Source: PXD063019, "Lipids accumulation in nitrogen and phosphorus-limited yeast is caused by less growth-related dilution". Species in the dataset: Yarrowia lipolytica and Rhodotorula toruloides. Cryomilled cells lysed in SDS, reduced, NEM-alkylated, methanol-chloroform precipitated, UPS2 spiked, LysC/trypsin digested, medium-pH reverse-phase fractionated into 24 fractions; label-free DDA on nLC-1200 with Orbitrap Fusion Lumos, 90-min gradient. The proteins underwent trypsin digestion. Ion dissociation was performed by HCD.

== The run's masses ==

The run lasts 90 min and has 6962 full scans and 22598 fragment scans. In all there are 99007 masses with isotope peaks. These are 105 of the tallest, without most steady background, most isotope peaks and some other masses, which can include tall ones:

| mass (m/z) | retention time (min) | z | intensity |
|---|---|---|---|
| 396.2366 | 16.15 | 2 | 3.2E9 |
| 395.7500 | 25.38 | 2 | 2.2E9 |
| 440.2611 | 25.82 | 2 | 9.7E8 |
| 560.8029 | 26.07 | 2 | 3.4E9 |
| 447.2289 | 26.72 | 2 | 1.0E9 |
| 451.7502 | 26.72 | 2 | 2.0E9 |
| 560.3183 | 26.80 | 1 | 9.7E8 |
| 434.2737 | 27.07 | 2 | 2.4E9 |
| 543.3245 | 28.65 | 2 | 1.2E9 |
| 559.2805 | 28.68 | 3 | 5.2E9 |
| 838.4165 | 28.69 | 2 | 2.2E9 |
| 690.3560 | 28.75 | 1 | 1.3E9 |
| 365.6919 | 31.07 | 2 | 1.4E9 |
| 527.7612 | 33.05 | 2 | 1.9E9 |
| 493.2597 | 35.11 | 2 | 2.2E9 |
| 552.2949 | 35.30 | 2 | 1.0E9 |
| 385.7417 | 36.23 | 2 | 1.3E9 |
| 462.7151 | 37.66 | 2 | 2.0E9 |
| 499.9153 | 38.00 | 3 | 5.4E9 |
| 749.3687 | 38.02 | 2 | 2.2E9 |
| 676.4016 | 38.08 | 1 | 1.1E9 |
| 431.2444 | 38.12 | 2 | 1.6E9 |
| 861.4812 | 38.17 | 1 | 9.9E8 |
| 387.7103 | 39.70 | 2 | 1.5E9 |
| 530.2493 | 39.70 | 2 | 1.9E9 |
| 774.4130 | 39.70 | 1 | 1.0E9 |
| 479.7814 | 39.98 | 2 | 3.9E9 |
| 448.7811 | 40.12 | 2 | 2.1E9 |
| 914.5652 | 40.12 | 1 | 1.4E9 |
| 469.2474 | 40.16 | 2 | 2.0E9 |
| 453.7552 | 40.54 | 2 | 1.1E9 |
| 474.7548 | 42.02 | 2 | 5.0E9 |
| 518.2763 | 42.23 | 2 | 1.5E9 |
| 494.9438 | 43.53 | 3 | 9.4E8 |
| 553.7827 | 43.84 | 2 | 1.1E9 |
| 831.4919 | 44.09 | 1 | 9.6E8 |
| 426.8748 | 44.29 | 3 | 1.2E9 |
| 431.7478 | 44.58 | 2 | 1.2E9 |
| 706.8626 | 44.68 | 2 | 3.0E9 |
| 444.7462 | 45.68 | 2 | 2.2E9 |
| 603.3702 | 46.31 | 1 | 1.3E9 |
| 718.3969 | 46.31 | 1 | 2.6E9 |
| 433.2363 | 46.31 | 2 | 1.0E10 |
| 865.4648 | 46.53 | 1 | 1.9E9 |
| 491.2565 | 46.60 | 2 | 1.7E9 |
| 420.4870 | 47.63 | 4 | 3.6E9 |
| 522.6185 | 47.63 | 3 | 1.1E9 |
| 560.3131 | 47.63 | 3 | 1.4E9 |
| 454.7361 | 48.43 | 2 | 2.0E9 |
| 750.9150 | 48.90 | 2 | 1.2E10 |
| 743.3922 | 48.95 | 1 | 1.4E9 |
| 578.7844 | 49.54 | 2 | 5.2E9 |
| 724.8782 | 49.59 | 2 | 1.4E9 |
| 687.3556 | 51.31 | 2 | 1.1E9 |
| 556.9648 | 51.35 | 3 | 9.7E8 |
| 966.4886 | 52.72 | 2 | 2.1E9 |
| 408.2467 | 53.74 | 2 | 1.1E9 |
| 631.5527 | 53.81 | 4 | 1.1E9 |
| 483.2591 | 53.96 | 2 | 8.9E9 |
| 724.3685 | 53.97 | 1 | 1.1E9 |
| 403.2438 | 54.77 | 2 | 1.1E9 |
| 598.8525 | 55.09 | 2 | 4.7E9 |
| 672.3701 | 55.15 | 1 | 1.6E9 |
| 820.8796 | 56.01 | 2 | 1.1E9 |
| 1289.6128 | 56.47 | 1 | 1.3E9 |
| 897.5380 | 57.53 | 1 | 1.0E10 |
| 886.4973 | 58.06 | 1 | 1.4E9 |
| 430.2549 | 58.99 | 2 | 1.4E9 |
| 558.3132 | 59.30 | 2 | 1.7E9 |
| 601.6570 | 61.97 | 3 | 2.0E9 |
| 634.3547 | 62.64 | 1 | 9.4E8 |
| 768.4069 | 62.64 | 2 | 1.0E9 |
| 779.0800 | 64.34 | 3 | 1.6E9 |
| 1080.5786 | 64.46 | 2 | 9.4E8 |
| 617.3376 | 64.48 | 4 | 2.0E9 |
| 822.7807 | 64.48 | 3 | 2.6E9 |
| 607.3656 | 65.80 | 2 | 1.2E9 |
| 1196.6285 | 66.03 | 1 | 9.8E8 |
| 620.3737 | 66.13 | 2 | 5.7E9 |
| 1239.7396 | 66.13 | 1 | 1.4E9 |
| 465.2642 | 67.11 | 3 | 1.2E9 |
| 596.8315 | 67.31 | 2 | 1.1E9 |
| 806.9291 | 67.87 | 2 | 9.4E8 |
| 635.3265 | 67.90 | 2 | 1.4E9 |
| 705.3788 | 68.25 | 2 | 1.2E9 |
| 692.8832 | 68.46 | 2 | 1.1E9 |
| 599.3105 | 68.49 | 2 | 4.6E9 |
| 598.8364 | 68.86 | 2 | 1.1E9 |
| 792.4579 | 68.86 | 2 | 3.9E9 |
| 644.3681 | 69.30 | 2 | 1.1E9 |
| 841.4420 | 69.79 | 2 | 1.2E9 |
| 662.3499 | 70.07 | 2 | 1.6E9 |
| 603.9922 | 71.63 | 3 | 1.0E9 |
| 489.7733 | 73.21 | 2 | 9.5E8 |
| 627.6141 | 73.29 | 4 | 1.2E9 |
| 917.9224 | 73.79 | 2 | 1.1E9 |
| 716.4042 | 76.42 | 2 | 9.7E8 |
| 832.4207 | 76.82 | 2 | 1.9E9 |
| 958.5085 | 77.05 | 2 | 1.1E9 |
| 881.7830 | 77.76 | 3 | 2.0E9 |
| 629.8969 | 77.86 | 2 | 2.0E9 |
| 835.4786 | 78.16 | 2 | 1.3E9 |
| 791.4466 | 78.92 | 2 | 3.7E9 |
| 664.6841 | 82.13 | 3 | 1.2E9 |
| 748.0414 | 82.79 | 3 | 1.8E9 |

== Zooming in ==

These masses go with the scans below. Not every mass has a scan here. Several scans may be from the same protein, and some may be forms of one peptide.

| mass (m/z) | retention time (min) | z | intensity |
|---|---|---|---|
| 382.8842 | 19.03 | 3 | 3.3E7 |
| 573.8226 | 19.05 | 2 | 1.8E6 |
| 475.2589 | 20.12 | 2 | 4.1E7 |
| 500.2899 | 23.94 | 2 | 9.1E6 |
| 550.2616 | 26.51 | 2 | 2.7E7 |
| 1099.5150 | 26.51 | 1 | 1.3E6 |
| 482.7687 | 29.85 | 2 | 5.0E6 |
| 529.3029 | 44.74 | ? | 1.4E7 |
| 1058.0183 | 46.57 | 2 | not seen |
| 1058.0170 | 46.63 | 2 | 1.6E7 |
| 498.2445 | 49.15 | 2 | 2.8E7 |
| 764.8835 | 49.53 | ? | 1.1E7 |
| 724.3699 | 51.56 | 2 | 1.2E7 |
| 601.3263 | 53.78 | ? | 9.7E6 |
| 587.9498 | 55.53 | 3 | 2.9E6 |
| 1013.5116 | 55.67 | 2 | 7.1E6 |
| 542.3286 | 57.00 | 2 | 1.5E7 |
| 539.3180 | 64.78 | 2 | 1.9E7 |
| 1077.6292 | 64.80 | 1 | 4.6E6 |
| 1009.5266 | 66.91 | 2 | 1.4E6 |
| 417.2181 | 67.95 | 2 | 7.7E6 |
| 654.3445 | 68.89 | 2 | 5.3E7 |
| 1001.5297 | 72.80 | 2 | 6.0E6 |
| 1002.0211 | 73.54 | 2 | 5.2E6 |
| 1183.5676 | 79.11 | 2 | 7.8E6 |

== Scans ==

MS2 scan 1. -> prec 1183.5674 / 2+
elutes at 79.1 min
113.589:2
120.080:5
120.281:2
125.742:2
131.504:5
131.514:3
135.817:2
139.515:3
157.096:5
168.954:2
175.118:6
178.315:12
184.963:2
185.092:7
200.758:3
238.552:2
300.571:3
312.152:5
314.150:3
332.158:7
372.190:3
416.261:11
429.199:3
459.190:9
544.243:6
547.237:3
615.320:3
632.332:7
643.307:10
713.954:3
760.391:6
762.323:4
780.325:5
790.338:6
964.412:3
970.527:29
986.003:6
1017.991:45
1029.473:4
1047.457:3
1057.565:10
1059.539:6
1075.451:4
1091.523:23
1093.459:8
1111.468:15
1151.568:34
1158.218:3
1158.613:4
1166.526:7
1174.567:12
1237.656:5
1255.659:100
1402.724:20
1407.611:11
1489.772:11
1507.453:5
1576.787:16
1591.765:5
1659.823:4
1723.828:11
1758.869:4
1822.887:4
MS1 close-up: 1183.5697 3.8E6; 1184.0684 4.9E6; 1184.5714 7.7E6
Top hit: SPFPDVM[Oxidation]SSFPTSPLQTDQLR, 99%
From: BY PROTMAP: gi|472586995|gb|EMS24494.1| differentiation regulator, Nrd1 [Rhodosporidium toruloides NP11] gi|647394820|emb|CDR36054.1| RHTO0S01e13190g1_1 [Rhodosporidium toruloides] (FGENESH: predicted gene_2.321, A0A0K3CDQ9)
Fragment assignments: imm(F) (120.080) | a2+ (157.096) | y1+ (175.118) | b2+ (185.092) | PDV internal (312.152) | b3-H2O+ (314.150) | b3+ (332.158) | y3+ (416.261) | PDVM[Oxidation] internal (459.190) | b5+ (544.243) | y5+ (632.332) | b6+ (643.307) | y6+ (760.391) | b7+ (790.338) | b9+ (964.412) | y8+ (970.527) | y18++ (1017.991) | y9+ (1057.565) | y19++ (1091.523) | b10-H2O+ (1093.459) | b10+ (1111.468) | p-CH4SO++ (1151.568) | y10+ (1158.613) | p-H2O++ (1174.567) | y11-H2O+ (1237.656) | y11+ (1255.659) | y12+ (1402.724) | y13+ (1489.772) | y14+ (1576.787) | y15-CH4SO+ (1659.823) | y15+ (1723.828) | y16+ (1822.887)

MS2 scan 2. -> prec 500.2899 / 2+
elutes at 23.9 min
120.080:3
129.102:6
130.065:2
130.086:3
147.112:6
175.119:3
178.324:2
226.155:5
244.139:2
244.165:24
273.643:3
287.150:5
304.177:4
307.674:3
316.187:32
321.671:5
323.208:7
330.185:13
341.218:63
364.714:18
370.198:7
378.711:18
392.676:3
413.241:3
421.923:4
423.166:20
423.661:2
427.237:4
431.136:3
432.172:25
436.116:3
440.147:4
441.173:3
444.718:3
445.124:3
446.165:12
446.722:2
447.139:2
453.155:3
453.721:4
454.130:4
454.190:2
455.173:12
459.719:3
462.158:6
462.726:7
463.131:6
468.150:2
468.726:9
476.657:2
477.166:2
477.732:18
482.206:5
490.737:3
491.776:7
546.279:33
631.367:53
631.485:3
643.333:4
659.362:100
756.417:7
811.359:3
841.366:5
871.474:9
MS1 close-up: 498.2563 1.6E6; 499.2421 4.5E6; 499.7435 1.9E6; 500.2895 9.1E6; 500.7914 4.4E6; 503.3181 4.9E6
Top hit: FRQNLPPK, 98%
From: 60S ribosomal protein l33 (Rt10032_c06g2708, A0A511KE95)
Fragment assignments: imm(F) (120.080) | y1-H2O+ (129.102) | y1-NH3+ (130.086) | y1+ (147.112) | y2-H2O+ (226.155) | y2+ (244.165) | b4++ (273.643) | b2-NH3+ (287.150) | b2+ (304.177) | b5-NH3++ (321.671) | y3-H2O+ (323.208) | b5++ (330.185) | y3+ (341.218) | b6-NH3++ (370.198) | b6++ (378.711) | b7++ (427.237) | p-NH3++ (491.776) | b4+ (546.279) | a5+ (631.367) | b5+ (659.362) | b6+ (756.417)

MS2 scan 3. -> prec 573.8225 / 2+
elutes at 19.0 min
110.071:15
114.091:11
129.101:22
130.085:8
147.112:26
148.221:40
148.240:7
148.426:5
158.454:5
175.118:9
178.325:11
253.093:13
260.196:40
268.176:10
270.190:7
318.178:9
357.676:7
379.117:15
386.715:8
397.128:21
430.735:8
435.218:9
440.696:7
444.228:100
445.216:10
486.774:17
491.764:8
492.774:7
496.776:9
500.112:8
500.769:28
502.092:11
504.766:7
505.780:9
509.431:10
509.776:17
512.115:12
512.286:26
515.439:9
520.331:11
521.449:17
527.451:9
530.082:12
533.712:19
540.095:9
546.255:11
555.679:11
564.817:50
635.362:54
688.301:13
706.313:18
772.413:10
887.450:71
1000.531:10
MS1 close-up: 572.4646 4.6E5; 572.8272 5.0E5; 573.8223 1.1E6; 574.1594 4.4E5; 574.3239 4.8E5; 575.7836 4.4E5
Top hit: IRLHDHDLK, 98%
From: BY PROTMAP: gi|472586995|gb|EMS24494.1| differentiation regulator, Nrd1 [Rhodosporidium toruloides NP11] gi|647394820|emb|CDR36054.1| RHTO0S01e13190g1_1 [Rhodosporidium toruloides] (FGENESH: predicted gene_2.321, A0A0K3CDQ9)
Fragment assignments: imm(H) (110.071) | y1-H2O+ (129.101) | y1-NH3+ (130.085) | y1+ (147.112) | HD internal (253.093) | y2+ (260.196) | b2+ (270.190) | b6++ (386.715) | b7-H2O++ (435.218) | b7++ (444.228) | b8-H2O++ (491.764) | b8++ (500.769) | y4+ (512.286) | b4+ (520.331) | p-H2O++ (564.817) | b5+ (635.362) | b6+ (772.413) | b7+ (887.450) | b8+ (1000.531)

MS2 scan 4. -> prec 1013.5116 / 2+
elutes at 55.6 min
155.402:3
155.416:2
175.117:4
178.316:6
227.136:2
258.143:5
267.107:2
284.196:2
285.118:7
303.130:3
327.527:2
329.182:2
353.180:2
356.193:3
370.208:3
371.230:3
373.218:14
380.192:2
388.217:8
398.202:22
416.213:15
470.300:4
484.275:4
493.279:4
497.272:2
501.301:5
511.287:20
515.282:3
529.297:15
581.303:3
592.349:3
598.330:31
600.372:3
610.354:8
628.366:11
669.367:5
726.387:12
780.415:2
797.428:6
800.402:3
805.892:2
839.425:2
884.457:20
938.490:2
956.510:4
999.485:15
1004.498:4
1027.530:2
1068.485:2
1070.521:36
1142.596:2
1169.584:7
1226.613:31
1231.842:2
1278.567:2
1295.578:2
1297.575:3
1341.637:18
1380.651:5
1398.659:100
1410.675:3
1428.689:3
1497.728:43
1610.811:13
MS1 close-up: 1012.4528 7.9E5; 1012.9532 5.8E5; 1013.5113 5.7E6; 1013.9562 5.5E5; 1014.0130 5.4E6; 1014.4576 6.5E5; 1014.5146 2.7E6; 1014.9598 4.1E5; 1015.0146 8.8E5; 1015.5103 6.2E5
Top hit: SASGLLVGN[Deamidated]GVADSAGAPQPTR, 99%
From: BY PROTMAP: gi|472585965|gb|EMS23507.1| U3 small nucleolar RNA-associated protein 5 [Rhodosporidium toruloides NP11] gi|647395637|emb|CDR37218.1| RHTO0S02e12156g1_1 [Rhodosporidium toruloides] (FGENESH: predicted gene_5.162, A0A0K3CHR6)
Fragment assignments: y1+ (175.117) | SGL internal (258.143) | GLL internal (284.196) | b4-H2O+ (285.118) | b4+ (303.130) | ASGL internal (329.182) | y3-NH3+ (356.193) | SGLL internal (371.230) | y3+ (373.218) | a5+ (388.217) | b5-H2O+ (398.202) | b5+ (416.213) | a6+ (501.301) | b6-H2O+ (511.287) | b6+ (529.297) | y5-NH3+ (581.303) | y5+ (598.330) | a7+ (600.372) | b7-H2O+ (610.354) | b7+ (628.366) | y6+ (669.367) | y7+ (726.387) | y8+ (797.428) | b10-H2O+ (839.425) | y9+ (884.457) | b11-H2O+ (938.490) | b11+ (956.510) | y10+ (999.485) | p-H2O++ (1004.498) | y11+ (1070.521) | y12+ (1169.584) | y13+ (1226.613) | y14+ (1341.637) | y15-H2O+ (1380.651) | y15+ (1398.659) | b17-H2O+ (1410.675) | b17+ (1428.689) | y16+ (1497.728) | y17+ (1610.811)

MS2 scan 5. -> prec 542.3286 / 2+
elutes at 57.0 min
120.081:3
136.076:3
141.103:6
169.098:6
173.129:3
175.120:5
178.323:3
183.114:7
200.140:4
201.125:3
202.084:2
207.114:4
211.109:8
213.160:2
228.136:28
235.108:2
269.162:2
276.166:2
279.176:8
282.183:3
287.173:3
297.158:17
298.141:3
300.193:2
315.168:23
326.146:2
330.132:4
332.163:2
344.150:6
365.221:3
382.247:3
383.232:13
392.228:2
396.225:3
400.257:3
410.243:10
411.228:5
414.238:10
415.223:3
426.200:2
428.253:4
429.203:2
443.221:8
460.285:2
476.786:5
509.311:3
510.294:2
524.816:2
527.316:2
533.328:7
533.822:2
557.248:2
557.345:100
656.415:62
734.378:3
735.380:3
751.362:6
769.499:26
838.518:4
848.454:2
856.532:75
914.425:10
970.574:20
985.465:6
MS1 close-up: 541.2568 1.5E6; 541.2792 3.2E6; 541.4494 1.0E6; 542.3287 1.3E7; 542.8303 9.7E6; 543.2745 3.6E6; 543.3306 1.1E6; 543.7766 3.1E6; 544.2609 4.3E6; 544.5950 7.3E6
Top hit: INSIVPAITR, 99%
From: Chorismate mutase (AAT19DRAFT_9704, A0A2T0A0R8)
Fragment assignments: PA-CO internal (141.103) | PA internal (169.098) | SI-CO internal (173.129) | y1+ (175.120) | SI-H2O internal (183.114) | a2+ (200.140) | SI internal (201.125) | NS internal (202.084) | b2-NH3+ (211.109) | IV internal (213.160) | b2+ (228.136) | y2+ (276.166) | y5++ (279.176) | PAI internal (282.183) | a3+ (287.173) | b3-H2O+ (297.158) | b3-NH3+ (298.141) | SIV internal (300.193) | b3+ (315.168) | PAIT internal (383.232) | a4+ (400.257) | b4-H2O+ (410.243) | b4-NH3+ (411.228) | NSIV internal (414.238) | b4+ (428.253) | y9-H2O++ (476.786) | b5-H2O+ (509.311) | b5-NH3+ (510.294) | b5+ (527.316) | p-H2O++ (533.328) | p-NH3++ (533.822) | y5+ (557.345) | y6+ (656.415) | y7+ (769.499) | y8-H2O+ (838.518) | y8+ (856.532) | y9+ (970.574)

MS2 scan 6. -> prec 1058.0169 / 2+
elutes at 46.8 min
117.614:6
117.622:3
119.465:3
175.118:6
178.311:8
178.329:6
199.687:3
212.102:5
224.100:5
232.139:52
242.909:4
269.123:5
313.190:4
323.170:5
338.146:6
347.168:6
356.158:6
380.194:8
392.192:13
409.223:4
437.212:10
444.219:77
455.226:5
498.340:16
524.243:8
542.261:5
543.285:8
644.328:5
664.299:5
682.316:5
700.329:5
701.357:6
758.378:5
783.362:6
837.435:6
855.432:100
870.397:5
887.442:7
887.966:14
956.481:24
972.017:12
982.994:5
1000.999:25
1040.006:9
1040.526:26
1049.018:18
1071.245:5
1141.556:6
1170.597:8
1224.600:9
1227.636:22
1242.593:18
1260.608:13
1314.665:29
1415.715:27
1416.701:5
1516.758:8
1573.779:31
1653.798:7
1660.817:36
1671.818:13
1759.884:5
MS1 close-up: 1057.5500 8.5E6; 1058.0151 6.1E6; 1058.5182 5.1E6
Top hit: GGPGSVSGTTSGLTTPGGTVPN[Deamidated]GR, 99%
From: Glycogen [starch] synthase (AAT19DRAFT_9596, A0A2T0A2L6)
Fragment assignments: y1+ (175.118) | b3+ (212.102) | y2+ (232.139) | b4+ (269.123) | b5-H2O+ (338.146) | y3+ (347.168) | b5+ (356.158) | b6-H2O+ (437.212) | y4+ (444.219) | b6+ (455.226) | b7-H2O+ (524.243) | b7+ (542.261) | y5+ (543.285) | y6+ (644.328) | b9-H2O+ (682.316) | b9+ (700.329) | y7+ (701.357) | y8+ (758.378) | b10-H2O+ (783.362) | y9+ (855.432) | b11-H2O+ (870.397) | y10+ (956.481) | y22++ (1000.999) | p-H2O++ (1049.018) | b14-H2O+ (1141.556) | y12+ (1170.597) | y13+ (1227.636) | b15-H2O+ (1242.593) | b15+ (1260.608) | y14+ (1314.665) | y15+ (1415.715) | y16+ (1516.758) | y17+ (1573.779) | b20-H2O+ (1653.798) | y18+ (1660.817) | b20+ (1671.818) | y19+ (1759.884)

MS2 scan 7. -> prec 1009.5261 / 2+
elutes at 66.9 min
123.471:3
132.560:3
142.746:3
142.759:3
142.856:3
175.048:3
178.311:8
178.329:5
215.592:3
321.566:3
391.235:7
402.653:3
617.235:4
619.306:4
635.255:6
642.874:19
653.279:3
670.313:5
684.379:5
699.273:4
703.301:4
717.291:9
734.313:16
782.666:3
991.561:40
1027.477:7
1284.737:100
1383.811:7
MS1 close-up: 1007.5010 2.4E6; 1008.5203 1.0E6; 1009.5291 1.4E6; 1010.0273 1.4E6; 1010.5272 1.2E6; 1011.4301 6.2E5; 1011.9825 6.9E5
Top hit: NASGM[Oxidation]SAVPPVPPLPNGLQR, 60% / other, 40%
From: Proteophosphoglycan ppg4 (FGENESH: predicted gene_2.594, A0A0K3C786), if the peptide is right
Fragment assignments: PPVP internal (391.235) | b7-H2O+ (617.235) | b7+ (635.255) | y12++ (642.874) | b8-CH4SO+ (670.313) | y6+ (684.379) | b8-NH3+ (717.291) | b8+ (734.313) | y9+ (991.561) | b11+ (1027.477) | y12+ (1284.737) | y13+ (1383.811)

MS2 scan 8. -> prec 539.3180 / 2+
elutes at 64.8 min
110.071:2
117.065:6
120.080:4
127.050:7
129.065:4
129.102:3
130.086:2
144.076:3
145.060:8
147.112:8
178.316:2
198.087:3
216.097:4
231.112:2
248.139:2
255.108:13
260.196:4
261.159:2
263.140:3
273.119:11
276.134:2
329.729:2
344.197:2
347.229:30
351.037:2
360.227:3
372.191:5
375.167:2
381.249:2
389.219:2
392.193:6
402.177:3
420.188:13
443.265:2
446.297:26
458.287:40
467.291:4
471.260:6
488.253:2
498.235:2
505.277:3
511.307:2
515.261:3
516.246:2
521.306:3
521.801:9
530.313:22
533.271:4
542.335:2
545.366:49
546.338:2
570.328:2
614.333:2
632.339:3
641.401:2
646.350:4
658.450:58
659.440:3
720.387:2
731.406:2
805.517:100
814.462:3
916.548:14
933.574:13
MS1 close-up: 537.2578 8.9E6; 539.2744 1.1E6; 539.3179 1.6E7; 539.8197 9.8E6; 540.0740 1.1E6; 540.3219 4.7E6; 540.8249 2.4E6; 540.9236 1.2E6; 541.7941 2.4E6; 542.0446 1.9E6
Top hit: GSQFIVVSLK, 99%
From: Structural maintenance of chromosomes protein (FGENESH: predicted gene_9.460, A0A0K3CJY7)
Fragment assignments: a2+ (117.065) | imm(F) (120.080) | b2-H2O+ (127.050) | y1-H2O+ (129.102) | y1-NH3+ (130.086) | b2+ (145.060) | y1+ (147.112) | SQ-H2O internal (198.087) | SQ internal (216.097) | QF-CO internal (248.139) | b3-H2O+ (255.108) | y2+ (260.196) | FI internal (261.159) | b3+ (273.119) | QF internal (276.134) | y6++ (329.729) | y3+ (347.229) | FIV internal (360.227) | QFI internal (389.219) | a4+ (392.193) | b4-H2O+ (402.177) | b4+ (420.188) | y4+ (446.297) | y8-H2O++ (458.287) | y8++ (467.291) | a5+ (505.277) | b5-H2O+ (515.261) | b5-NH3+ (516.246) | p-H2O++ (530.313) | b5+ (533.271) | y5+ (545.366) | b6-H2O+ (614.333) | b6+ (632.339) | y6+ (658.450) | b7+ (731.406) | y7+ (805.517) | y8-NH3+ (916.548) | y8+ (933.574)

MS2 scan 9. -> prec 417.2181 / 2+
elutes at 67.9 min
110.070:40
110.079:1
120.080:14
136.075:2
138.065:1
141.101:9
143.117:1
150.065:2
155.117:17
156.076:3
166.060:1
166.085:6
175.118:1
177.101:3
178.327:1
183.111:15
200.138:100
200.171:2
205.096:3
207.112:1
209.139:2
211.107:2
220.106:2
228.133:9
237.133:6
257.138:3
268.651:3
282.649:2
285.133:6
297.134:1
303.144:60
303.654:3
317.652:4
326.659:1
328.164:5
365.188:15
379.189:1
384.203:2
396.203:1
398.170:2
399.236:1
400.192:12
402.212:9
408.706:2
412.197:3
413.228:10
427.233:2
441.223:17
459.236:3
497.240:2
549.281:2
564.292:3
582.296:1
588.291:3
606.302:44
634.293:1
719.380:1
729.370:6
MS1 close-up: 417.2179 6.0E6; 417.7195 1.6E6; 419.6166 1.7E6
Top hit: NIGFVHF, 99%
From: BY PROTMAP: gi|472586995|gb|EMS24494.1| differentiation regulator, Nrd1 [Rhodosporidium toruloides NP11] gi|647394820|emb|CDR36054.1| RHTO0S01e13190g1_1 [Rhodosporidium toruloides] (FGENESH: predicted gene_2.321, A0A0K3CDQ9)
Fragment assignments: imm(H) (110.070) | imm(F) (120.080) | y1+ (166.085) | GF-CO internal (177.101) | a2+ (200.138) | GF internal (205.096) | VH-CO internal (209.139) | b2-NH3+ (211.107) | b2+ (228.133) | VH internal (237.133) | y2-H2O+ (285.133) | y2+ (303.144) | y5++ (303.654) | y3-H2O+ (384.203) | y3+ (402.212) | p-NH3++ (408.706) | GFVH internal (441.223) | y4+ (549.281) | y5+ (606.302) | y6+ (719.380)

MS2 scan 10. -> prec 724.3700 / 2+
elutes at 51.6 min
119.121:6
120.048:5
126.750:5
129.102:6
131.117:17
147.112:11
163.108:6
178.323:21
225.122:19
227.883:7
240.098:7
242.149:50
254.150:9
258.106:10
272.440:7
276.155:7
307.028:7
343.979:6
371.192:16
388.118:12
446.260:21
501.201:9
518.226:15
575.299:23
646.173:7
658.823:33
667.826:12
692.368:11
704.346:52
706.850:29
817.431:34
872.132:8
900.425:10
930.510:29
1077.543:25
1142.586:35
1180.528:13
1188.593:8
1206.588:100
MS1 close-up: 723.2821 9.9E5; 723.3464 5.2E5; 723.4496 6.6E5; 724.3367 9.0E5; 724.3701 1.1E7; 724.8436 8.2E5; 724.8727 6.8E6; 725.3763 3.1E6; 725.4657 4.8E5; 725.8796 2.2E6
Top hit: IQEM[Oxidation]LIEEGIEK, 99%
From: Rab escort protein (Rt10032_c01g0597, A0A511K8C8)
Fragment assignments: y1-H2O+ (129.102) | y1+ (147.112) | b2-NH3+ (225.122) | QE-H2O internal (240.098) | b2+ (242.149) | QE internal (258.106) | y2+ (276.155) | b3+ (371.192) | y4+ (446.260) | b4-NH3+ (501.201) | b4+ (518.226) | y5+ (575.299) | y11-H2O++ (658.823) | y11++ (667.826) | p-CH4SO++ (692.368) | y6+ (704.346) | y7+ (817.431) | y8+ (930.510) | y9+ (1077.543) | y10-CH4SO+ (1142.586) | y10-H2O+ (1188.593) | y10+ (1206.588)

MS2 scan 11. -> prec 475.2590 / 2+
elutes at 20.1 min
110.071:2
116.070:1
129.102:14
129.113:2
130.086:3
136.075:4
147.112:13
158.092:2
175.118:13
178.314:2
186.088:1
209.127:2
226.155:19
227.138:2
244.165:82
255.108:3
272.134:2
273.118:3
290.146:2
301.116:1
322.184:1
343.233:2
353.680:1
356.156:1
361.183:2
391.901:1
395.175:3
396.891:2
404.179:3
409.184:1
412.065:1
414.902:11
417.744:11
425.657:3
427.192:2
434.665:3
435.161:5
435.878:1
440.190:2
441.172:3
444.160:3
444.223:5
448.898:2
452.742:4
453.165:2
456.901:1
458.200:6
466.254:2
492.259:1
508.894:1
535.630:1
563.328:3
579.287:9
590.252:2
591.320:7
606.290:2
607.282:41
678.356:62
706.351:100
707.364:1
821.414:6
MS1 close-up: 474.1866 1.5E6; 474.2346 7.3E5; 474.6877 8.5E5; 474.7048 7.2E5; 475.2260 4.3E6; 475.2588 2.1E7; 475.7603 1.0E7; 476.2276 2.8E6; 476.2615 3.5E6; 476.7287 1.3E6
Top hit: DRTAYVPK, 90%
From: BY PROTMAP: gi|472586995|gb|EMS24494.1| differentiation regulator, Nrd1 [Rhodosporidium toruloides NP11] gi|647394820|emb|CDR36054.1| RHTO0S01e13190g1_1 [Rhodosporidium toruloides] (FGENESH: predicted gene_2.321, A0A0K3CDQ9)
Fragment assignments: y1-H2O+ (129.102) | imm(R) (129.113) | y1-NH3+ (130.086) | imm(Y) (136.075) | y1+ (147.112) | y2-H2O+ (226.155) | y2-NH3+ (227.138) | y2+ (244.165) | b2-NH3+ (255.108) | b2+ (272.134) | y3+ (343.233) | b6++ (353.680) | b3-NH3+ (356.156) | y7++ (417.744) | b4-NH3+ (427.192) | b4+ (444.223) | p-H2O++ (466.254) | RTAY internal (492.259) | a5+ (579.287) | b5-NH3+ (590.252) | b5+ (607.282) | a6+ (678.356) | b6+ (706.351)

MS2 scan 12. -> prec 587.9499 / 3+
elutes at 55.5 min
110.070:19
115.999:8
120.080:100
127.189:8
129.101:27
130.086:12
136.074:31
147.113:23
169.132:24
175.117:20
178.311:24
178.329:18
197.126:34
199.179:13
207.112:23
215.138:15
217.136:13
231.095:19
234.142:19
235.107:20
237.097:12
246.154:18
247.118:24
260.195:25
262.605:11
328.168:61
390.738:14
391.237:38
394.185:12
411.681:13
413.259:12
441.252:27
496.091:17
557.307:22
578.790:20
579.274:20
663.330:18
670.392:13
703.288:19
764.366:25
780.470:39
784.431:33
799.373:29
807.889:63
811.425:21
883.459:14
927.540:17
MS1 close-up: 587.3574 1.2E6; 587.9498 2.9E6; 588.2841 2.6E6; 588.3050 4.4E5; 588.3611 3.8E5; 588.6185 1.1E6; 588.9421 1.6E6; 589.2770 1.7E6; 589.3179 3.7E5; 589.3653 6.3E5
Top hit: FSAMHEFQNLH[Oxidation]AVSK, 70% / other, 30%
From: Glycogen [starch] synthase (AAT19DRAFT_9596, A0A2T0A2L6), if the peptide is right
Fragment assignments: imm(H) (110.070) | imm(F) (120.080) | y1-H2O+ (129.101) | y1-NH3+ (130.086) | y1+ (147.113) | a2+ (207.112) | y2+ (234.142) | b2+ (235.107) | y5+ (557.307) | y11++ (663.330) | y6+ (670.392) | b6+ (703.288) | y13++ (764.366) | y7+ (784.431) | b14-H2O++ (799.373) | y14++ (807.889)

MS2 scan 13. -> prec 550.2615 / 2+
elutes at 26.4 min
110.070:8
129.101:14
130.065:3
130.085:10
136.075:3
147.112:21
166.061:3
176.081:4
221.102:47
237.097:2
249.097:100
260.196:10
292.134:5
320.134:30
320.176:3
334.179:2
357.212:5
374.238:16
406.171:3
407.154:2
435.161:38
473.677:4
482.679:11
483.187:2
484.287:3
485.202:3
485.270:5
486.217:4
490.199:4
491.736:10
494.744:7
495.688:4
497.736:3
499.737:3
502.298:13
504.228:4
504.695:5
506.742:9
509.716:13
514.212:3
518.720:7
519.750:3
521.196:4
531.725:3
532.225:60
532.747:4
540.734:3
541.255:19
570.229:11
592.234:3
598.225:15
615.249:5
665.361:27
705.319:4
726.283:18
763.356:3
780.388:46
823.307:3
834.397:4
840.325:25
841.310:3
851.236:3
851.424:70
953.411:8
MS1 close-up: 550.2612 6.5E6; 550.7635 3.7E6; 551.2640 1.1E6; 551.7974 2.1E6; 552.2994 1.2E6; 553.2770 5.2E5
Top hit: [Gln->pyro-Glu]-QHADYQNLK, 99%
From: BY PROTMAP: gi|472586995|gb|EMS24494.1| differentiation regulator, Nrd1 [Rhodosporidium toruloides NP11] gi|647394820|emb|CDR36054.1| RHTO0S01e13190g1_1 [Rhodosporidium toruloides] (FGENESH: predicted gene_2.321, A0A0K3CDQ9)
Fragment assignments: imm(H) (110.070) | y1-H2O+ (129.101) | y1-NH3+ (130.085) | imm(Y) (136.075) | y1+ (147.112) | a2+ (221.102) | b2+ (249.097) | y2+ (260.196) | b3+ (320.134) | y3-NH3+ (357.212) | y3+ (374.238) | YQN internal (406.171) | DYQ internal (407.154) | b4+ (435.161) | y4-H2O+ (484.287) | y4-NH3+ (485.270) | y8++ (494.744) | y4+ (502.298) | DYQN internal (521.196) | p-H2O++ (541.255) | a5+ (570.229) | b5+ (598.225) | y5+ (665.361) | b6+ (726.283) | y6-NH3+ (763.356) | y6+ (780.388) | y7-NH3+ (834.397) | b7+ (840.325) | y7+ (851.424) | b8+ (953.411)

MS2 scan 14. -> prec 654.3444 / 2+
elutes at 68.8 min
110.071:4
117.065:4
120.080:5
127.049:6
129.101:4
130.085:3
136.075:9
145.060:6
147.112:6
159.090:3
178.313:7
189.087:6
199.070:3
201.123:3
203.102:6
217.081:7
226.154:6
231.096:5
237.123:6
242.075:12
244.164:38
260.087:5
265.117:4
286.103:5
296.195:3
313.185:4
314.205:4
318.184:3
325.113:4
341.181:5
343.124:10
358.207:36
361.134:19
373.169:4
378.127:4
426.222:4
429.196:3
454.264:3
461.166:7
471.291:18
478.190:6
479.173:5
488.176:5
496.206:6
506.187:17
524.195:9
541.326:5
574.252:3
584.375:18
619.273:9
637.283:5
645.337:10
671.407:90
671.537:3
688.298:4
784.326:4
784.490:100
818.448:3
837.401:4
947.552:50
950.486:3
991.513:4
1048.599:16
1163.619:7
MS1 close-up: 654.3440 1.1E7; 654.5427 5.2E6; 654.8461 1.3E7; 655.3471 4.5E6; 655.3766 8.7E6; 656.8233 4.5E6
Top hit: GSDTYLSLLNPK, 99%
From: BY PROTMAP: gi|342321557|gb|EGU13490.1| Phophatase 2C family protein [Rhodotorula glutinis ATCC 204091] (FGENESH: predicted gene_8.239, A0A0K3CHU4)
Fragment assignments: a2+ (117.065) | b2-H2O+ (127.049) | y1-H2O+ (129.101) | y1-NH3+ (130.085) | imm(Y) (136.075) | b2+ (145.060) | y1+ (147.112) | DT-CO internal (189.087) | DT-H2O internal (199.070) | LS internal (201.123) | DT internal (217.081) | y2-H2O+ (226.154) | TY-CO internal (237.123) | b3-H2O+ (242.075) | y2+ (244.164) | b3+ (260.087) | TY internal (265.117) | LSL-H2O internal (296.195) | LSL internal (314.205) | y3-NH3+ (341.181) | b4-H2O+ (343.124) | y3+ (358.207) | b4+ (361.134) | y4-NH3+ (454.264) | y4+ (471.291) | b5-H2O+ (506.187) | b5+ (524.195) | y5+ (584.375) | b6-H2O+ (619.273) | b6+ (637.283) | p-H2O++ (645.337) | y6+ (671.407) | y7+ (784.490) | b8+ (837.401) | y8+ (947.552) | b9+ (950.486) | y9+ (1048.599) | y10+ (1163.619)

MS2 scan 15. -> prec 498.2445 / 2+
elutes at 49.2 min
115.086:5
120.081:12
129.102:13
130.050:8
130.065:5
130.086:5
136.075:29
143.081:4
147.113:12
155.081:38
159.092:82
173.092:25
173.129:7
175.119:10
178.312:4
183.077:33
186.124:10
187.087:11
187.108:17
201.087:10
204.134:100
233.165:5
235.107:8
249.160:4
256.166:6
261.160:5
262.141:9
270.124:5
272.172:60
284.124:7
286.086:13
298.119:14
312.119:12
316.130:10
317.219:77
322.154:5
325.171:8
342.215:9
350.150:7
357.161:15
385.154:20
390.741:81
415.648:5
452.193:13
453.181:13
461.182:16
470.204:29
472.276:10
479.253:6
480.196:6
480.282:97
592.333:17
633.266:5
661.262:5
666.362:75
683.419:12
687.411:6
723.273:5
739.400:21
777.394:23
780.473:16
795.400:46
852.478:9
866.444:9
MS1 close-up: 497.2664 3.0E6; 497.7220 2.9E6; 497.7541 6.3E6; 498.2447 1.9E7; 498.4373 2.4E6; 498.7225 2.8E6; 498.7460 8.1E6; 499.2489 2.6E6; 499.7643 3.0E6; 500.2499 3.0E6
Top hit: EAQ[Deamidated]WYLGK, 99%
From: 60S ribosomal protein l33 (Rt10032_c06g2708, A0A511KE95)
Fragment assignments: y1-H2O+ (129.102) | y1-NH3+ (130.086) | imm(Y) (136.075) | y1+ (147.113) | imm(W) (159.092) | a2+ (173.092) | b2-H2O+ (183.077) | y2-H2O+ (186.124) | y2-NH3+ (187.108) | b2+ (201.087) | y2+ (204.134) | b3-H2O+ (312.119) | Q[Deamidated]W internal (316.130) | y3+ (317.219) | WY-CO internal (322.154) | y5-NH3++ (325.171) | WY internal (350.150) | y4+ (480.282) | b5-H2O+ (661.262) | y5+ (666.362) | y6+ (795.400) | y7+ (866.444)

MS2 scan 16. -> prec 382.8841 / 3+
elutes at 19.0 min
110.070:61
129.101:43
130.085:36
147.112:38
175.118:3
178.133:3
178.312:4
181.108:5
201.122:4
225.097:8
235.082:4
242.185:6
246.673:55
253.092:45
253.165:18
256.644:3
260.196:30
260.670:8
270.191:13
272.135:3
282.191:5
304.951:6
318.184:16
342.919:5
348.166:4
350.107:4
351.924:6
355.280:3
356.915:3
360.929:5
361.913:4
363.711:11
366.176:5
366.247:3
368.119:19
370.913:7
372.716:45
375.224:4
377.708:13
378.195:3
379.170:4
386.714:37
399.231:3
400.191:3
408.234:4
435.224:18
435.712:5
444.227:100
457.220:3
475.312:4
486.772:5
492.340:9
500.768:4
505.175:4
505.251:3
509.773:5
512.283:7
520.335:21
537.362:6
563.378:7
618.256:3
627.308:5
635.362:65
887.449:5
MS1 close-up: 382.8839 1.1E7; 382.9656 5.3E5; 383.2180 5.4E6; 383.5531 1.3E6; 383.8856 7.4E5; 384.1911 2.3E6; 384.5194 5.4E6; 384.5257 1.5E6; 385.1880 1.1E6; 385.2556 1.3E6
Same neutral mass as scan 3, at another charge and at about the same time. Recurring here: scan 3's b5+, b6++, b7+, b7++, b8++, y1+, y2+ and y4+.
Top hit: IRLHDHDLK, 99%
From: BY PROTMAP: gi|472586995|gb|EMS24494.1| differentiation regulator, Nrd1 [Rhodosporidium toruloides NP11] gi|647394820|emb|CDR36054.1| RHTO0S01e13190g1_1 [Rhodosporidium toruloides] (FGENESH: predicted gene_2.321, A0A0K3CDQ9)
Fragment assignments: imm(H) (110.070) | y1-H2O+ (129.101) | y1-NH3+ (130.085) | y1+ (147.112) | HD-CO internal (225.097) | y2-H2O+ (242.185) | HD internal (253.092) | b2-NH3+ (253.165) | y4++ (256.644) | y2+ (260.196) | b4++ (260.670) | b2+ (270.191) | b5++ (318.184) | a3+ (355.280) | LHD internal (366.176) | b3-NH3+ (366.247) | DHD internal (368.119) | y3+ (375.224) | b6-H2O++ (377.708) | b6-NH3++ (378.195) | b6++ (386.714) | b7-H2O++ (435.224) | b7-NH3++ (435.712) | b7++ (444.227) | a4+ (492.340) | b8++ (500.768) | HDHD internal (505.175) | y4+ (512.283) | b4+ (520.335) | y5+ (627.308) | b5+ (635.362) | b7+ (887.449)

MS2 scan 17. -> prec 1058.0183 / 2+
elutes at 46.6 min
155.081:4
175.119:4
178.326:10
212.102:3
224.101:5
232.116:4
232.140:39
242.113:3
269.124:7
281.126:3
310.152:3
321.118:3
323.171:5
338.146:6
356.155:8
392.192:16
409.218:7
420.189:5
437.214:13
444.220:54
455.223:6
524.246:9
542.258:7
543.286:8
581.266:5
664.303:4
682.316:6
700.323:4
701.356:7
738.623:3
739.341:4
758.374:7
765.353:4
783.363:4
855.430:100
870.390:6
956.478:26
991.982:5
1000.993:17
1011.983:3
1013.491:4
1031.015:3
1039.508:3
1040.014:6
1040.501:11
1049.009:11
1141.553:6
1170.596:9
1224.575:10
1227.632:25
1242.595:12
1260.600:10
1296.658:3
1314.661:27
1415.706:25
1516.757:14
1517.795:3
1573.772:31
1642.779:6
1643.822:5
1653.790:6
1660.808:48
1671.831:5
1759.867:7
The same precursor as scan 6 and at about the same time. The peaks in common include scan 6's y13+, y14+, y15+, y16+, y17+, y18+, y19+ and y22++.
Top hit: GGPGSVSGTTSGLTTPGGTVPN[Deamidated]GR, 99%
From: Glycogen [starch] synthase (AAT19DRAFT_9596, A0A2T0A2L6)
Fragment assignments: GP internal (155.081) | y1+ (175.119) | b3+ (212.102) | PGS-H2O internal (224.101) | y2+ (232.140) | PGS internal (242.113) | b4+ (269.124) | b5-H2O+ (338.146) | b5+ (356.155) | b6-H2O+ (437.214) | y4+ (444.220) | b6+ (455.223) | b7-H2O+ (524.246) | b7+ (542.258) | y5+ (543.286) | b8-H2O+ (581.266) | b9-H2O+ (682.316) | b9+ (700.323) | y7+ (701.356) | y8+ (758.374) | b10-H2O+ (783.363) | y9+ (855.430) | b11-H2O+ (870.390) | y10+ (956.478) | y22-H2O++ (991.982) | y22++ (1000.993) | y11-H2O+ (1039.508) | b13-H2O+ (1040.501) | p-H2O++ (1049.009) | b14-H2O+ (1141.553) | y12+ (1170.596) | y13+ (1227.632) | b15-H2O+ (1242.595) | b15+ (1260.600) | y14-H2O+ (1296.658) | y14+ (1314.661) | y15+ (1415.706) | y16+ (1516.757) | y17+ (1573.772) | b20-H2O+ (1653.790) | y18+ (1660.808) | y19+ (1759.867)

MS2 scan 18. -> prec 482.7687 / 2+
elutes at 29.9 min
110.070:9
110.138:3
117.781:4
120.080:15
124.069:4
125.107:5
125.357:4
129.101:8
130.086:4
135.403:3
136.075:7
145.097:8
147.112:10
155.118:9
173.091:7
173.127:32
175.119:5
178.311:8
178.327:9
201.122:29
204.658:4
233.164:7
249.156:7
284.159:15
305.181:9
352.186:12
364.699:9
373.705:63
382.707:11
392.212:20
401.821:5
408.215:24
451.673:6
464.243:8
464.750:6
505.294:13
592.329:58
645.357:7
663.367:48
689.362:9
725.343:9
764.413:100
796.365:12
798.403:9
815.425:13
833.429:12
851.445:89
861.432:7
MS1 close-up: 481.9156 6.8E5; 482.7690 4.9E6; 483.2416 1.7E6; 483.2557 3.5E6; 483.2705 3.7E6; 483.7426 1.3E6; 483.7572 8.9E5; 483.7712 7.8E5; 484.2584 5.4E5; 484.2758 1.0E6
Top hit: LSTASLSGTK, 99%
From: STE/STE11 protein kinase (FGENESH: predicted gene_1.175, A0A0K3C431)
Fragment assignments: y1-H2O+ (129.101) | y1-NH3+ (130.086) | TA-CO internal (145.097) | y1+ (147.112) | TA internal (173.091) | a2+ (173.127) | b2+ (201.122) | b3-H2O+ (284.159) | y3+ (305.181) | y8-H2O++ (373.705) | y8++ (382.707) | y4+ (392.212) | y5+ (505.294) | y6+ (592.329) | y7-H2O+ (645.357) | y7+ (663.367) | y8+ (764.413) | y9-H2O+ (833.429) | y9+ (851.445)

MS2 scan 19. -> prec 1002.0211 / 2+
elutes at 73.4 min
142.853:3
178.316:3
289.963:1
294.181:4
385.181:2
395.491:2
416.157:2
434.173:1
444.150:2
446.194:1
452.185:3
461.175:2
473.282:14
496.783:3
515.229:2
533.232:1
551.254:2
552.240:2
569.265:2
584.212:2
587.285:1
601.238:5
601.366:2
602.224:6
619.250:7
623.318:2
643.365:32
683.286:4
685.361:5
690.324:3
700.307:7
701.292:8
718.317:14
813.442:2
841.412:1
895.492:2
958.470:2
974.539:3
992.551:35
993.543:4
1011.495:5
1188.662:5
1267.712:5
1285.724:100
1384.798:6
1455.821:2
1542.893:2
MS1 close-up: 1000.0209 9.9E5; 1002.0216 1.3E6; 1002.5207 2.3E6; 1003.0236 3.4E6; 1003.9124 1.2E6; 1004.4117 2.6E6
Top hit: NASGMSAVPPVPPLPN[Deamidated]GLQR, 90%
From: Proteophosphoglycan ppg4 (FGENESH: predicted gene_2.594, A0A0K3C786)
Fragment assignments: VPP internal (294.181) | b5-NH3+ (444.150) | b5+ (461.175) | y4+ (473.282) | b7-H2O+ (601.238) | PPVPPL internal (601.366) | b7-NH3+ (602.224) | b7+ (619.250) | y12++ (643.365) | y6+ (685.361) | a8+ (690.324) | b8-H2O+ (700.307) | b8-NH3+ (701.292) | b8+ (718.317) | y8+ (895.492) | y9+ (992.551) | b11+ (1011.495) | y11+ (1188.662) | y12+ (1285.724) | y13+ (1384.798) | y14+ (1455.821)

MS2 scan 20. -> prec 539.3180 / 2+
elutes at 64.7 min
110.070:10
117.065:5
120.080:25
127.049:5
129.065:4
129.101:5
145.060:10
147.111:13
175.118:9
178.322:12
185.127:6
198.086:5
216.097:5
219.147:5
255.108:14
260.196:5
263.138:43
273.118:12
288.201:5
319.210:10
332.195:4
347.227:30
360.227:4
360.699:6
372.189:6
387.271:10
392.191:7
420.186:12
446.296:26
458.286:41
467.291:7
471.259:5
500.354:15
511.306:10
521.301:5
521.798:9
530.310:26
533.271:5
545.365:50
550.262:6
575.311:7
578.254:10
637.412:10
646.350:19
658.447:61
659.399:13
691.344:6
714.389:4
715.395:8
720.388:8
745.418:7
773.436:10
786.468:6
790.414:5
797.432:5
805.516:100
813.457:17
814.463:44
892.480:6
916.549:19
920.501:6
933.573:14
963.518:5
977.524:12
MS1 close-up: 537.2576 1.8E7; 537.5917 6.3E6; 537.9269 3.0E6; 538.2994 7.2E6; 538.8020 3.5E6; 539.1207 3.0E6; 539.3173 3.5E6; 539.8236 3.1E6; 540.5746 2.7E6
Same precursor as scan 8 and at about the same time. The peaks in common include scan 8's y2+, y3+, y4+, y5+, y6+, y7+, y8+ and y8++.
Top hit: GSQFIVVSLK, 99%
From: Structural maintenance of chromosomes protein (FGENESH: predicted gene_9.460, A0A0K3CJY7)
Fragment assignments: a2+ (117.065) | imm(F) (120.080) | b2-H2O+ (127.049) | y1-H2O+ (129.101) | b2+ (145.060) | y1+ (147.111) | SQ-H2O internal (198.086) | SQ internal (216.097) | b3-H2O+ (255.108) | y2+ (260.196) | b3+ (273.118) | y3+ (347.227) | FIV internal (360.227) | a4+ (392.191) | b4+ (420.186) | y4+ (446.296) | y8-H2O++ (458.286) | y8++ (467.291) | p-H2O++ (530.310) | b5+ (533.271) | y5+ (545.365) | y6+ (658.447) | y7+ (805.516) | y8-NH3+ (916.549) | y8+ (933.573)

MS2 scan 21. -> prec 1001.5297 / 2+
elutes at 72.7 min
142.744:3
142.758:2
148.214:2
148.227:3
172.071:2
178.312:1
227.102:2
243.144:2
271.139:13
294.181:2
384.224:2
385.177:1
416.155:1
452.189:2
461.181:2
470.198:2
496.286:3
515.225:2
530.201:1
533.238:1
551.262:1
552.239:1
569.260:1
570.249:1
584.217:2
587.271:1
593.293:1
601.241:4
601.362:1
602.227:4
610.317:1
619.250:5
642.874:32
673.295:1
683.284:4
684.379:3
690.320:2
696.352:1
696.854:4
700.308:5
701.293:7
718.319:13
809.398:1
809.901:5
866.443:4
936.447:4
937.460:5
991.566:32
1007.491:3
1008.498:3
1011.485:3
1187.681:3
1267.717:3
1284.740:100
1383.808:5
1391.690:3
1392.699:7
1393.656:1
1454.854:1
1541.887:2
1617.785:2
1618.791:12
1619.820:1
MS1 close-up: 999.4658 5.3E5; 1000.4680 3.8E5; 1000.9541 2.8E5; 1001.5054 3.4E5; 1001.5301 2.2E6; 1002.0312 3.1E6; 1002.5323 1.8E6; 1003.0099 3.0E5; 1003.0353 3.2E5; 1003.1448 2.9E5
Against scan 19, this peptide measures about 0.98 Da lighter. Recurring here: scan 19's b5+, b7+, b8+ and b11+. Shifted by that mass, divided by the ion's charge: that scan's y6+ to 684.379, y9+ to 991.566, y11+ to 1187.681, y12+ to 1284.740, y12++ to 642.874.
Top hit: NASGMSAVPPVPPLPNGLQR, 90%
From: Proteophosphoglycan ppg4 (FGENESH: predicted gene_2.594, A0A0K3C786)
Fragment assignments: NG internal (172.071) | VPP internal (294.181) | b5+ (461.181) | b6-H2O+ (530.201) | b7-H2O+ (601.241) | b7-NH3+ (602.227) | b7+ (619.250) | y12++ (642.874) | y6+ (684.379) | a8+ (690.320) | b8-H2O+ (700.308) | b8-NH3+ (701.293) | b8+ (718.319) | y9+ (991.566) | b11+ (1011.485) | y11+ (1187.681) | y12-NH3+ (1267.717) | y12+ (1284.740) | y13+ (1383.808) | y14+ (1454.854) | y15+ (1541.887)

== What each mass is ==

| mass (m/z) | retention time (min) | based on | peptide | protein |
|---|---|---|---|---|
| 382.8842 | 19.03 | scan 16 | IRLHDHDLK | BY PROTMAP: gi|472586995|gb|EMS24494.1| differentiation regulator, Nrd1 [Rhodosporidium toruloides NP11] gi|647394820|emb|CDR36054.1| RHTO0S01e13190g1_1 [Rhodosporidium toruloides] (A0A0K3CDQ9) |
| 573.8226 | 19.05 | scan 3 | IRLHDHDLK | BY PROTMAP: gi|472586995|gb|EMS24494.1| differentiation regulator, Nrd1 [Rhodosporidium toruloides NP11] gi|647394820|emb|CDR36054.1| RHTO0S01e13190g1_1 [Rhodosporidium toruloides] (A0A0K3CDQ9) |
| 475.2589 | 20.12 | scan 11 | DRTAYVPK | BY PROTMAP: gi|472586995|gb|EMS24494.1| differentiation regulator, Nrd1 [Rhodosporidium toruloides NP11] gi|647394820|emb|CDR36054.1| RHTO0S01e13190g1_1 [Rhodosporidium toruloides] (A0A0K3CDQ9) |
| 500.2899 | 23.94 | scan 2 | FRQNLPPK | 60S ribosomal protein l33 (A0A511KE95) |
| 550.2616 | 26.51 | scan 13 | [Gln->pyro-Glu]-QHADYQNLK | BY PROTMAP: gi|472586995|gb|EMS24494.1| differentiation regulator, Nrd1 [Rhodosporidium toruloides NP11] gi|647394820|emb|CDR36054.1| RHTO0S01e13190g1_1 [Rhodosporidium toruloides] (A0A0K3CDQ9) |
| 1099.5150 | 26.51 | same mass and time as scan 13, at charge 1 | [Gln->pyro-Glu]-QHADYQNLK | BY PROTMAP: gi|472586995|gb|EMS24494.1| differentiation regulator, Nrd1 [Rhodosporidium toruloides NP11] gi|647394820|emb|CDR36054.1| RHTO0S01e13190g1_1 [Rhodosporidium toruloides] (A0A0K3CDQ9) |
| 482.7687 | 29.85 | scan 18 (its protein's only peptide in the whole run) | LSTASLSGTK | STE/STE11 protein kinase (A0A0K3C431) (rests on one peptide) |
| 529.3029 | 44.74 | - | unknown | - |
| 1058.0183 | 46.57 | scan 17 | GGPGSVSGTTSGLTTPGGTVPN[Deamidated]GR | Glycogen [starch] synthase (A0A2T0A2L6) |
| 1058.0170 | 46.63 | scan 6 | GGPGSVSGTTSGLTTPGGTVPN[Deamidated]GR | Glycogen [starch] synthase (A0A2T0A2L6) |
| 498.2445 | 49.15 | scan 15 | EAQ[Deamidated]WYLGK | 60S ribosomal protein l33 (A0A511KE95) |
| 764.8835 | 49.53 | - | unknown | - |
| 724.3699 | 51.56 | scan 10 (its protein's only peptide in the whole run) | IQEM[Oxidation]LIEEGIEK | Rab escort protein (A0A511K8C8) (rests on one peptide) |
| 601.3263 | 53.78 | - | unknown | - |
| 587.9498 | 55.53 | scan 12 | FSAMHEFQNLH[Oxidation]AVSK (uncertain) | Glycogen [starch] synthase (A0A2T0A2L6), if the peptide is right |
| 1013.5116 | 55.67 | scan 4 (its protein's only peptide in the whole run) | SASGLLVGN[Deamidated]GVADSAGAPQPTR | BY PROTMAP: gi|472585965|gb|EMS23507.1| U3 small nucleolar RNA-associated protein 5 [Rhodosporidium toruloides NP11] gi|647395637|emb|CDR37218.1| RHTO0S02e12156g1_1 [Rhodosporidium toruloides] (A0A0K3CHR6) (rests on one peptide) |
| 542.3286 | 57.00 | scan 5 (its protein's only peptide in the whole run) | INSIVPAITR | Chorismate mutase (A0A2T0A0R8) (rests on one peptide) |
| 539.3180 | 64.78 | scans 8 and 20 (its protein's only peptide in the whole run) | GSQFIVVSLK | Structural maintenance of chromosomes protein (A0A0K3CJY7) (rests on one peptide) |
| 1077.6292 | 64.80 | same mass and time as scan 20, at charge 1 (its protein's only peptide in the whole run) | GSQFIVVSLK | Structural maintenance of chromosomes protein (A0A0K3CJY7) (rests on one peptide) |
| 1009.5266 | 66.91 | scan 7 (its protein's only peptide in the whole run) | NASGM[Oxidation]SAVPPVPPLPNGLQR (uncertain) | Proteophosphoglycan ppg4 (A0A0K3C786), if the peptide is right (rests on one peptide) |
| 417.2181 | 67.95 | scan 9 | NIGFVHF | BY PROTMAP: gi|472586995|gb|EMS24494.1| differentiation regulator, Nrd1 [Rhodosporidium toruloides NP11] gi|647394820|emb|CDR36054.1| RHTO0S01e13190g1_1 [Rhodosporidium toruloides] (A0A0K3CDQ9) |
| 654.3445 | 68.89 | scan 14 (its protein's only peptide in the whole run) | GSDTYLSLLNPK | BY PROTMAP: gi|342321557|gb|EGU13490.1| Phophatase 2C family protein [Rhodotorula glutinis ATCC 204091] (A0A0K3CHU4) (rests on one peptide) |
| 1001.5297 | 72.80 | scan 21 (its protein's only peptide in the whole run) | NASGMSAVPPVPPLPNGLQR | Proteophosphoglycan ppg4 (A0A0K3C786) (rests on one peptide) |
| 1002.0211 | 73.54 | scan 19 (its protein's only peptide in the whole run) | NASGMSAVPPVPPLPN[Deamidated]GLQR | Proteophosphoglycan ppg4 (A0A0K3C786) (rests on one peptide) |
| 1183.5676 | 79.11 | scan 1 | SPFPDVM[Oxidation]SSFPTSPLQTDQLR | BY PROTMAP: gi|472586995|gb|EMS24494.1| differentiation regulator, Nrd1 [Rhodosporidium toruloides NP11] gi|647394820|emb|CDR36054.1| RHTO0S01e13190g1_1 [Rhodosporidium toruloides] (A0A0K3CDQ9) |

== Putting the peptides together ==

- Scans 1, 3, 9, 11, 13 and 16: 5 peptides of BY PROTMAP: gi|472586995|gb|EMS24494.1| differentiation regulator, Nrd1 [Rhodosporidium toruloides NP11] gi|647394820|emb|CDR36054.1| RHTO0S01e13190g1_1 [Rhodosporidium toruloides] (FGENESH: predicted gene_2.321, A0A0K3CDQ9). These scans cover residues 353-361, 421-427, 456-463, 663-671 and 717-737 of its 777 residues.
- Scans 2 and 15: 2 peptides of 60S ribosomal protein l33 (Rt10032_c06g2708, A0A511KE95). These scans cover residues 41-48 and 86-93 of its 108 residues.